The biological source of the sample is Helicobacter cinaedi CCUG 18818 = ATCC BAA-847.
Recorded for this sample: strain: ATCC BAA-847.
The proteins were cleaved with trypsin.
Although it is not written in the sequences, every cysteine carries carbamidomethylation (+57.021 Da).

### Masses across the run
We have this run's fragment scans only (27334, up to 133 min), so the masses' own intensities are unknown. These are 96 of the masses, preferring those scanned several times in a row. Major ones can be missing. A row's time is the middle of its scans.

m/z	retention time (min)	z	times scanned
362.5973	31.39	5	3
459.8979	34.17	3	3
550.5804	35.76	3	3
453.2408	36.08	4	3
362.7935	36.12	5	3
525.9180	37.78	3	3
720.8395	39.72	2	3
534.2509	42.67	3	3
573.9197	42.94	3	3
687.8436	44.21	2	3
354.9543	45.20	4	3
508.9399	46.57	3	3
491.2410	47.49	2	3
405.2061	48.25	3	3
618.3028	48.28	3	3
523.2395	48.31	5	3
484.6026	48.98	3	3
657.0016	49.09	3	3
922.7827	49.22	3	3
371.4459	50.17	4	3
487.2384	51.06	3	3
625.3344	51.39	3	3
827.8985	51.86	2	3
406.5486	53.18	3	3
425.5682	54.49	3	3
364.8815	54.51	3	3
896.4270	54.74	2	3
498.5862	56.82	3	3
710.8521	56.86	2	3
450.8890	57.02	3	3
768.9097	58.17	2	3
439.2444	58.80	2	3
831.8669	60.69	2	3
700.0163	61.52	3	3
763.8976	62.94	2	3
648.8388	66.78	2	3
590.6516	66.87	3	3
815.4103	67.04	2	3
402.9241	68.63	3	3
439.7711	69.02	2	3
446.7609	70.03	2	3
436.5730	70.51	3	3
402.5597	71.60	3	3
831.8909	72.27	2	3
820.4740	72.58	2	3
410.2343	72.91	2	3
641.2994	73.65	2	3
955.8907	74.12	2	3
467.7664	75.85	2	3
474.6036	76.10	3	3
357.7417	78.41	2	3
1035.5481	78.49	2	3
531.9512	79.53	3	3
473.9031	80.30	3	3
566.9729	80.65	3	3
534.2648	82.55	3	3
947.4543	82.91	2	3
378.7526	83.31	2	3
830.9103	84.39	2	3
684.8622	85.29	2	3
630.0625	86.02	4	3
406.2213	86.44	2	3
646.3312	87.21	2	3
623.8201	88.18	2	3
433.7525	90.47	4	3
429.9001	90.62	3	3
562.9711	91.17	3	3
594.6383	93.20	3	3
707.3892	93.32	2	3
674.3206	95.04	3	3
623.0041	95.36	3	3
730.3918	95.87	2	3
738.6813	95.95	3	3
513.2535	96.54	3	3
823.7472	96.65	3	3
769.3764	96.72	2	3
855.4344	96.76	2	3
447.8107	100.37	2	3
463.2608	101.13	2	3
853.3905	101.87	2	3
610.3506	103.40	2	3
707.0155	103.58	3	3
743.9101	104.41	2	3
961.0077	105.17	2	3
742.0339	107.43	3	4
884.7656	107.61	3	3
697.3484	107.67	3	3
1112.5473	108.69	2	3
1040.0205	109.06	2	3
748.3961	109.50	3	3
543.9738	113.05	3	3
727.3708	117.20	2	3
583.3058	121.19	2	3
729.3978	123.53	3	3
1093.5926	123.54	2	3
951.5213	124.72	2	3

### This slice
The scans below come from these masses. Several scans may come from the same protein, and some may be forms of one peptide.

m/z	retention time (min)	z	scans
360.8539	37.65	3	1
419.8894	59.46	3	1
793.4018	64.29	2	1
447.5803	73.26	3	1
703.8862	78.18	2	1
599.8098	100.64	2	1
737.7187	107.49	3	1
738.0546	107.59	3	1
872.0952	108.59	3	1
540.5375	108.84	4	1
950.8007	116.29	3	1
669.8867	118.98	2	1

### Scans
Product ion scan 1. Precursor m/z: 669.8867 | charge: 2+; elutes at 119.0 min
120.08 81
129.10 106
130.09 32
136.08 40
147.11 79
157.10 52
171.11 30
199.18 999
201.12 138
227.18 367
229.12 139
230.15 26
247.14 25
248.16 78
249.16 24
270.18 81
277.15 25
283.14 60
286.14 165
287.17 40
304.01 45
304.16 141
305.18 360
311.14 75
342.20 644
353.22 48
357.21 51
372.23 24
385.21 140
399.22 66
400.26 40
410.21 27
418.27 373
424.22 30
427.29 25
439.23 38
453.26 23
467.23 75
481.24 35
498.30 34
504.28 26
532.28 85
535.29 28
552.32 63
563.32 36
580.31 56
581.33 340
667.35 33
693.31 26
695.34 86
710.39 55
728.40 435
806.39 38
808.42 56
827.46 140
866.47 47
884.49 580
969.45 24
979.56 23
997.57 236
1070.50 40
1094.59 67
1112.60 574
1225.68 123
Match: ILDLGVFYLGTK (99%)
From: Pyridoxamine 5'-phosphate oxidase putative domain-containing protein (HCBAA847_1059, A0AAI8MIV3)
Fragment matches: 147.11 (y1) | 248.16 (y2) | 305.18 (y3) | 418.27 (y4) | 581.33 (y5) | 728.40 (y6) | 827.46 (y7) | 884.49 (y8) | 997.57 (y9) | 1112.60 (y10) | 1225.68 (y11) | 227.18 (b2) | 342.20 (b3) | 129.10 (y1-H2O) | 130.09 (y1-NH3) | 230.15 (y2-H2O) | 287.17 (y3-H2O) | 400.26 (y4-H2O) | 710.39 (y6-H2O) | 979.56 (y9-H2O) | 1094.59 (y10-H2O) | 199.18 (a2) | 157.10 (int GV) | 171.11 (int LG) | 201.12 (int LD-CO) | 229.12 (int LD) | 247.14 (int VF) | 249.16 (int YL-CO) | 270.18 (int LGV) | 277.15 (int YL) | 283.14 (int FY-CO) | 286.14 (int DLG) | 304.16 (int GVF) | 311.14 (int FY) | 385.21 (int DLGV) | 399.22 (int LDLG) | 410.21 (int VFY) | 424.22 (int FYL) | 467.23 (int GVFY) | 481.24 (int FYLG) | 120.08 (imm F) | 136.08 (imm Y)

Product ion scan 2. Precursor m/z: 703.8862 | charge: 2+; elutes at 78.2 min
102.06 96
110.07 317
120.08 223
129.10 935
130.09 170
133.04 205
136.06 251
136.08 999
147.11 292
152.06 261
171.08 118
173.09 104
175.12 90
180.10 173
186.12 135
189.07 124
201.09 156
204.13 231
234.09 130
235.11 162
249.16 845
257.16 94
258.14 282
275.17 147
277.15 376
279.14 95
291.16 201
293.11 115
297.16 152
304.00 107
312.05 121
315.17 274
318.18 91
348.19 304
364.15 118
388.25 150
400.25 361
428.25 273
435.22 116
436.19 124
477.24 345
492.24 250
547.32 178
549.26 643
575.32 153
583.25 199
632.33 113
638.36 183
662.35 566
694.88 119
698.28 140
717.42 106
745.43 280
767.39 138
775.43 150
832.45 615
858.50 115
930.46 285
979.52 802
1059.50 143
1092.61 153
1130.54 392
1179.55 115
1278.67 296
Match: KGEIFGILGGSGSGK (99%)
From: ABC transporter ATP-binding protein (HCBAA847_2356, A0AAI8MQK8)
Fragment matches: 147.11 (y1) | 204.13 (y2) | 291.16 (y3) | 348.19 (y4) | 435.22 (y5) | 492.24 (y6) | 549.26 (y7) | 662.35 (y8) | 775.43 (y9) | 832.45 (y10) | 979.52 (y11) | 1092.61 (y12) | 1278.67 (y14) | 186.12 (b2) | 315.17 (b3) | 428.25 (b4) | 575.32 (b5) | 745.43 (b7) | 129.10 (y1-H2O) | 130.09 (y1-NH3) | 297.16 (b3-H2O) | 400.25 (a4) | 547.32 (a5) | 694.88 (p-H2O 2+) | 318.18 (int IFG) | 102.06 (imm E) | 120.08 (imm F)

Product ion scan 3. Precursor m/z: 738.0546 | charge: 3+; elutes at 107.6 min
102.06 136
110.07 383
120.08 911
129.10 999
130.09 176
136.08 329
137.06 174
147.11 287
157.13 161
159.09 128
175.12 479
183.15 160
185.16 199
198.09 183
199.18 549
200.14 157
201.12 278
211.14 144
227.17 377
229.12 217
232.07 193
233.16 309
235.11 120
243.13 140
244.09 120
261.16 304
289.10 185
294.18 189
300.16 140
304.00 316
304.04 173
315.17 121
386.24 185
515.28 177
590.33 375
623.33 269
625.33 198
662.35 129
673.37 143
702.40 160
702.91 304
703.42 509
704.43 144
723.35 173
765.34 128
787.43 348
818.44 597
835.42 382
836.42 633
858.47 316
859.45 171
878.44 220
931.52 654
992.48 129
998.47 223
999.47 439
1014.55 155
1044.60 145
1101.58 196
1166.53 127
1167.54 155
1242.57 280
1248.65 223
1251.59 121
Match: SGKIEFFNENILDIAESKR as its M+2 isotope (95%)
From: ABC transporter ATP-binding protein (HCBAA847_2356, A0AAI8MQK8)
Fragment matches: 175.12 (y1) | 590.33 (y5) | 703.42 (y6) | 818.44 (y7) | 931.52 (y8) | 1044.60 (y9) | 386.24 (b4) | 515.28 (b5) | 662.35 (b6) | 1166.53 (b10) | 300.16 (int DIA) | 102.06 (imm E) | 120.08 (imm F) | 1167.54 (b10 iso1)

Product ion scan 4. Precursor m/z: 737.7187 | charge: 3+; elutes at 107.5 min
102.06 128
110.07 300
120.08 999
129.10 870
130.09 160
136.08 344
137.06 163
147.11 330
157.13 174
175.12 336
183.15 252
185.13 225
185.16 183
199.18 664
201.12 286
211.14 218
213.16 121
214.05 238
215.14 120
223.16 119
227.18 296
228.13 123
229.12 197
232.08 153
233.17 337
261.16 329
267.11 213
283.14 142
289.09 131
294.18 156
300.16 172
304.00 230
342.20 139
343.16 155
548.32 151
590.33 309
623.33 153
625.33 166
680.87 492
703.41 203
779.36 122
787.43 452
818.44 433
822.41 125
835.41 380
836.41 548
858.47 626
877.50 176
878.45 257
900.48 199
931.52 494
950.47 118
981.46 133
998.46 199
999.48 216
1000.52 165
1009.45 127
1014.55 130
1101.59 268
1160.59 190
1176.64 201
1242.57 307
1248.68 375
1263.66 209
Match: SGKIEFFNENILDIAESKR as its M+1 isotope (60%) / SGKIEFFN[+0.9840]ENILDIAESKR (10%) / FLIKDETLDSVQVHYEFK (10%) / SGKIEFFNEN[+0.9840]ILDIAESKR (5%)
From: ABC transporter ATP-binding protein (HCBAA847_2356, A0AAI8MQK8), if the peptide is right
Fragment matches for the leading candidate: 175.12 (y1) | 590.33 (y5) | 703.41 (y6) | 818.44 (y7) | 931.52 (y8) | 102.06 (imm E) | 120.08 (imm F)

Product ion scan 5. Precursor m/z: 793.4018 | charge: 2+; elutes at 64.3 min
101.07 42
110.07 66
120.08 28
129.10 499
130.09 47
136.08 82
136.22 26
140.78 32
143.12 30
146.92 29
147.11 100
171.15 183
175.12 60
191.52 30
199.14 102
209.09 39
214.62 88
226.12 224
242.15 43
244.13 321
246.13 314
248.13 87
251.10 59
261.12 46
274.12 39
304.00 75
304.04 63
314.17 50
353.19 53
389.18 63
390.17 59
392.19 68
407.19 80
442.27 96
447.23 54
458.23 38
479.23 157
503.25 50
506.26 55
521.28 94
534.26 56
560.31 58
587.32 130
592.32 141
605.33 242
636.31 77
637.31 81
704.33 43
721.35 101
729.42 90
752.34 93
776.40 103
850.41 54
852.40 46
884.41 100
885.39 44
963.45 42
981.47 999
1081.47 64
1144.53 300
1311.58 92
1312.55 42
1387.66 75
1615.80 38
Match: VVDKYPYELSGGMK (99%)
From: ABC transporter ATP-binding protein (HCBAA847_2356, A0AAI8MQK8)
Fragment matches: 147.11 (y1) | 392.19 (y4) | 479.23 (y5) | 592.32 (y6) | 721.35 (y7) | 884.41 (y8) | 981.47 (y9) | 1144.53 (y10) | 1387.66 (y12) | 199.14 (b2) | 314.17 (b3) | 442.27 (b4) | 605.33 (b5) | 129.10 (y1-H2O) | 130.09 (y1-NH3) | 704.33 (y7-NH3) | 587.32 (b5-H2O) | 171.15 (a2) | 244.13 (int DK) | 261.12 (int YP) | 390.17 (int PYE) | 407.19 (int DKY) | 503.25 (int PYEL) | 506.26 (int VDKY) | 136.08 (imm Y)

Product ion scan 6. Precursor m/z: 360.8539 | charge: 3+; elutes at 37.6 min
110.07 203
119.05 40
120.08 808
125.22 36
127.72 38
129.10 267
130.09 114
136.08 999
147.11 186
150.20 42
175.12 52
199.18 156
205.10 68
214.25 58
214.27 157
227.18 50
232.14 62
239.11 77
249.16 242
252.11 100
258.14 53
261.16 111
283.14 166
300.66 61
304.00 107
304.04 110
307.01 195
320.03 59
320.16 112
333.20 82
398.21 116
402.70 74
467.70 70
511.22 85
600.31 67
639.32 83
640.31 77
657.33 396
Match: LYFGTTHNK (99%)
From: Pyridoxamine 5'-phosphate oxidase putative domain-containing protein (HCBAA847_1059, A0AAI8MIV3)
Fragment matches: 147.11 (y1) | 261.16 (y2) | 398.21 (y3) | 600.31 (y5) | 300.66 (y5 2+) | 657.33 (y6) | 402.70 (y7 2+) | 129.10 (y1-H2O) | 130.09 (y1-NH3) | 639.32 (y6-H2O) | 640.31 (y6-NH3) | 320.16 (y6-H2O 2+) | 249.16 (a2) | 205.10 (int FG) | 239.11 (int TH) | 252.11 (int HN) | 110.07 (imm H) | 120.08 (imm F) | 136.08 (imm Y)

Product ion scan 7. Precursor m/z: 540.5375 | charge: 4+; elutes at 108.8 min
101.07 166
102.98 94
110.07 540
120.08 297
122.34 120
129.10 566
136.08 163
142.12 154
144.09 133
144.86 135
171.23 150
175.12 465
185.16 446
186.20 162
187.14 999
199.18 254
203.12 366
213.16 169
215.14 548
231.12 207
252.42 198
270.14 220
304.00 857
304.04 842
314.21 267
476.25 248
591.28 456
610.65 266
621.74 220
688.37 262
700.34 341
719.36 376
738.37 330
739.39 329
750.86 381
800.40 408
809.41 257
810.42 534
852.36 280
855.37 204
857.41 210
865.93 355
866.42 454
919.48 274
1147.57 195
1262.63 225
Match: ITIVMVTHDLDSIKDSVDR as its M+2 isotope (99%)
From: ABC transporter ATP-binding protein (HCBAA847_2356, A0AAI8MQK8)
Fragment matches: 175.12 (y1) | 476.25 (y4) | 591.28 (y5) | 719.36 (y6) | 919.48 (y8) | 1147.57 (y10) | 1262.63 (y11) | 700.34 (y12 2+) | 750.86 (y13 2+) | 800.40 (y14 2+) | 865.93 (y15 2+) | 610.65 (y16 3+) | 215.14 (b2) | 857.41 (y15-NH3 2+) | 187.14 (a2) | 185.16 (int IV-CO) | 203.12 (int VM-CO) | 213.16 (int IV) | 231.12 (int VM) | 314.21 (int TIV) | 110.07 (imm H) | 866.42 (y15 2+ iso1)

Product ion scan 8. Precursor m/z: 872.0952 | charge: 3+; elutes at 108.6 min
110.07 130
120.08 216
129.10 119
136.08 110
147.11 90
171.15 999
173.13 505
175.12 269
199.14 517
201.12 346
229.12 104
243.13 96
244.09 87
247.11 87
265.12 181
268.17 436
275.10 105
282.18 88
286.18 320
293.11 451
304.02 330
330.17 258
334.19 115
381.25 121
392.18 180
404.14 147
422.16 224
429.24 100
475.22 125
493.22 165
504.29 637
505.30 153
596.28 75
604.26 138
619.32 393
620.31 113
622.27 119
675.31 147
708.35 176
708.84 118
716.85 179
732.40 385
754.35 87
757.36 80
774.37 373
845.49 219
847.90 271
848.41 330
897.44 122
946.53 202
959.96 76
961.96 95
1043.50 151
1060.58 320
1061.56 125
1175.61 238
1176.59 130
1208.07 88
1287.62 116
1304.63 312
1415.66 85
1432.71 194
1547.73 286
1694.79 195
Match: no peptide assigned
A peptide near this m/z would explain some peaks: VVSIEYEVFNQEDNTLLDSNKR [z=3] - 175.12 (y1) | 199.14 (b2) | 286.18 (b3) | 504.29 (y4) | 619.32 (y5) | 732.40 (y6) | 946.53 (y8) | 1060.58 (y9) | 1175.61 (y10) | 1432.71 (y12)

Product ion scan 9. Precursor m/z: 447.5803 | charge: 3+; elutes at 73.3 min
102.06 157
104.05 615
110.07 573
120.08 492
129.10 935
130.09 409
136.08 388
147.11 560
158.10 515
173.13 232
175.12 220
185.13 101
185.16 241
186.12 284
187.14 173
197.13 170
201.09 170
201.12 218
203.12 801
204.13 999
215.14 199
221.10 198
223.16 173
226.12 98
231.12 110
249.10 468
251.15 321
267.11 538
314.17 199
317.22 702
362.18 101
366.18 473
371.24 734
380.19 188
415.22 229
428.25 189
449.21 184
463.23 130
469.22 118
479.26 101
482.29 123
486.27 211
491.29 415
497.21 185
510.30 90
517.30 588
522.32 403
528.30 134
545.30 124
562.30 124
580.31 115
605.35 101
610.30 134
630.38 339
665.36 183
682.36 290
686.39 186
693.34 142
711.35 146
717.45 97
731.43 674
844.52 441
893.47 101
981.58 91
Match: MVEHLTLAEIGK (99%)
From: Pyridoxamine 5'-phosphate oxidase putative domain-containing protein (HCBAA847_1059, A0AAI8MIV3)
Fragment matches: 147.11 (y1) | 204.13 (y2) | 317.22 (y3) | 517.30 (y5) | 630.38 (y6) | 731.43 (y7) | 844.52 (y8) | 981.58 (y9) | 491.29 (y9 2+) | 605.35 (y11 2+) | 231.12 (b2) | 610.30 (b5) | 711.35 (b6) | 129.10 (y1-H2O) | 130.09 (y1-NH3) | 186.12 (y2-H2O) | 428.25 (y4-H2O) | 693.34 (b6-H2O) | 203.12 (a2) | 185.13 (int LA) | 187.14 (int LT-CO) | 197.13 (int LT-H2O) | 201.09 (int AE) | 215.14 (int LT) | 223.16 (int HL-CO) | 249.10 (int EH-H2O) | 251.15 (int HL) | 267.11 (int EH) | 314.17 (int LAE) | 362.18 (int EHL-H2O) | 366.18 (int VEH) | 380.19 (int EHL) | 415.22 (int TLAE) | 479.26 (int VEHL) | 102.06 (imm E) | 104.05 (imm M) | 110.07 (imm H)

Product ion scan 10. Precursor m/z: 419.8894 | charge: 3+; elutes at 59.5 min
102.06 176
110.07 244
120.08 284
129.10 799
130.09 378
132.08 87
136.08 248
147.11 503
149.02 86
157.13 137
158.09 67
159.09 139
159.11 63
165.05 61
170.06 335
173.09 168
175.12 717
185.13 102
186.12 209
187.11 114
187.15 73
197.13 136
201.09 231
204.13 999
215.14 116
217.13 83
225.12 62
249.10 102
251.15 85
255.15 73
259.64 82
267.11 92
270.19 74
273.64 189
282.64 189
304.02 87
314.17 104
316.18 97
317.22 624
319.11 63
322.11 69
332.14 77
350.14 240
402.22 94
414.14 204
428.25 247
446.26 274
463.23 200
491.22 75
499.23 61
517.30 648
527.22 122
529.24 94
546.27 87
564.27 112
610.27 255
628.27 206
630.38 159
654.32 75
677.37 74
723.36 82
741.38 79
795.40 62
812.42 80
Match: M[+15.9949]EHLTLAEIGK (99%)
From: a variant or close relative of Pyridoxamine 5'-phosphate oxidase putative domain-containing protein (HCBAA847_1059, A0AAI8MIV3)
Fragment matches: 147.11 (y1) | 204.13 (y2) | 317.22 (y3) | 159.11 (y3 2+) | 446.26 (y4) | 517.30 (y5) | 630.38 (y6) | 414.14 (b3) | 628.27 (b5) | 129.10 (y1-H2O) | 130.09 (y1-NH3) | 186.12 (y2-H2O) | 187.11 (y2-NH3) | 428.25 (y4-H2O) | 350.14 (b3-CH4SO) | 463.23 (b4-CH4SO) | 564.27 (b5-CH4SO) | 610.27 (b5-H2O) | 677.37 (b6-CH4SO) | 723.36 (b6-H2O) | 157.13 (int LA-CO) | 173.09 (int AE-CO) | 185.13 (int LA) | 187.15 (int LT-CO) | 197.13 (int LT-H2O) | 201.09 (int AE) | 215.14 (int LT) | 251.15 (int HL) | 314.17 (int LAE) | 102.06 (imm E) | 110.07 (imm H)

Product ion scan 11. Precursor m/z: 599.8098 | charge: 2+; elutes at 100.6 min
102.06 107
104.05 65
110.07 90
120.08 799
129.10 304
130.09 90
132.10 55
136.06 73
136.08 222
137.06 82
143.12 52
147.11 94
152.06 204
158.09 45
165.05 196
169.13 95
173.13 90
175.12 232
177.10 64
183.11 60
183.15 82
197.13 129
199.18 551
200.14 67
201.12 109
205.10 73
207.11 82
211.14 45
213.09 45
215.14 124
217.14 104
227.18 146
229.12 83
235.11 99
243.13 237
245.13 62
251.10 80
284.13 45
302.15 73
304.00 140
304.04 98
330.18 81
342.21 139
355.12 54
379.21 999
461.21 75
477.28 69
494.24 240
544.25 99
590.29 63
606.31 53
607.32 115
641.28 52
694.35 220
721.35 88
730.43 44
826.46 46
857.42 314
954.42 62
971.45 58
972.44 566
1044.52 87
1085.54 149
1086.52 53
Match: no peptide assigned

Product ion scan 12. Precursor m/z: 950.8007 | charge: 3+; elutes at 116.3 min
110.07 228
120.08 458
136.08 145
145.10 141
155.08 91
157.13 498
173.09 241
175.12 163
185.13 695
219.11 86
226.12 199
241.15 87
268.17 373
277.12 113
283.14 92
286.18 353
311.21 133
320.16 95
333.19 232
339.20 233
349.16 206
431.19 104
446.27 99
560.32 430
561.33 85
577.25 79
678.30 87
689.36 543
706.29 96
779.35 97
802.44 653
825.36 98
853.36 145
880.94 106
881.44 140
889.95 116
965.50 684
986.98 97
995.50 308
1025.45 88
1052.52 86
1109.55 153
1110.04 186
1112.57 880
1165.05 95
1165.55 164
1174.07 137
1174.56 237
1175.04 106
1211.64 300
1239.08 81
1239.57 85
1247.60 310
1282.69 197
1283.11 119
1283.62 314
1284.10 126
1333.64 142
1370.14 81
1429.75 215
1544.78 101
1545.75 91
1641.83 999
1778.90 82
Match: IATAFENNPNHPDFAVFYLENISAR (99%)
From: Pyridoxamine 5'-phosphate oxidase putative domain-containing protein (HCBAA847_1059, A0AAI8MIV3)
Fragment matches: 175.12 (y1) | 333.19 (y3) | 446.27 (y4) | 560.32 (y5) | 689.36 (y6) | 802.44 (y7) | 965.50 (y8) | 1112.57 (y9) | 1211.64 (y10) | 1282.69 (y11) | 1429.75 (y12) | 1544.78 (y13) | 1641.83 (y14) | 1778.90 (y15) | 889.95 (y15 2+) | 995.50 (y17 2+) | 1052.52 (y18 2+) | 1109.55 (y19 2+) | 1174.07 (y20 2+) | 1247.60 (y21 2+) | 1283.11 (y22 2+) | 1333.64 (y23 2+) | 185.13 (b2) | 286.18 (b3) | 880.94 (y15-H2O 2+) | 881.44 (y15-NH3 2+) | 986.98 (y17-NH3 2+) | 1165.05 (y20-H2O 2+) | 1165.55 (y20-NH3 2+) | 1239.08 (y21-NH3 2+) | 268.17 (b3-H2O) | 339.20 (b4-H2O) | 157.13 (a2) | 145.10 (int AT-CO) | 155.08 (int AT-H2O) | 173.09 (int AT) | 219.11 (int AF) | 277.12 (int FE) | 320.16 (int TAF) | 349.16 (int PNH) | 431.19 (int PDFA) | 110.07 (imm H) | 120.08 (imm F) | 136.08 (imm Y)

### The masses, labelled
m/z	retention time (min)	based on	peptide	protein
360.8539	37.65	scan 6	LYFGTTHNK	Pyridoxamine 5'-phosphate oxidase putative domain-containing protein (A0AAI8MIV3)
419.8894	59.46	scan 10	M[+15.9949]EHLTLAEIGK	a variant or close relative of Pyridoxamine 5'-phosphate oxidase putative domain-containing protein (A0AAI8MIV3)
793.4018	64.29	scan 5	VVDKYPYELSGGMK	ABC transporter ATP-binding protein (A0AAI8MQK8)
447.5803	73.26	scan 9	MVEHLTLAEIGK	Pyridoxamine 5'-phosphate oxidase putative domain-containing protein (A0AAI8MIV3)
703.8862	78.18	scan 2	KGEIFGILGGSGSGK	ABC transporter ATP-binding protein (A0AAI8MQK8)
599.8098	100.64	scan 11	unknown	-
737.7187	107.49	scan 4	SGKIEFFNENILDIAESKR as its M+1 isotope (uncertain)	ABC transporter ATP-binding protein (A0AAI8MQK8), if the peptide is right
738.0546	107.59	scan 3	SGKIEFFNENILDIAESKR as its M+2 isotope	ABC transporter ATP-binding protein (A0AAI8MQK8)
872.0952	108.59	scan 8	unknown	-
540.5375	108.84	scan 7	ITIVMVTHDLDSIKDSVDR as its M+2 isotope	ABC transporter ATP-binding protein (A0AAI8MQK8)
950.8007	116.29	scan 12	IATAFENNPNHPDFAVFYLENISAR	Pyridoxamine 5'-phosphate oxidase putative domain-containing protein (A0AAI8MIV3)
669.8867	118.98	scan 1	ILDLGVFYLGTK	Pyridoxamine 5'-phosphate oxidase putative domain-containing protein (A0AAI8MIV3)

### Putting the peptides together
- Scans 1, 6, 9, 10 and 12: 5 peptides of Pyridoxamine 5'-phosphate oxidase putative domain-containing protein (HCBAA847_1059, A0AAI8MIV3) or of its close relatives.
- Scans 2, 3, 5 and 7: 4 peptides of ABC transporter ATP-binding protein (HCBAA847_2356, A0AAI8MQK8). These scans cover residues 28-42, 57-75, 133-146 and 192-210 of its 265 residues. Scan 4 may belong here too.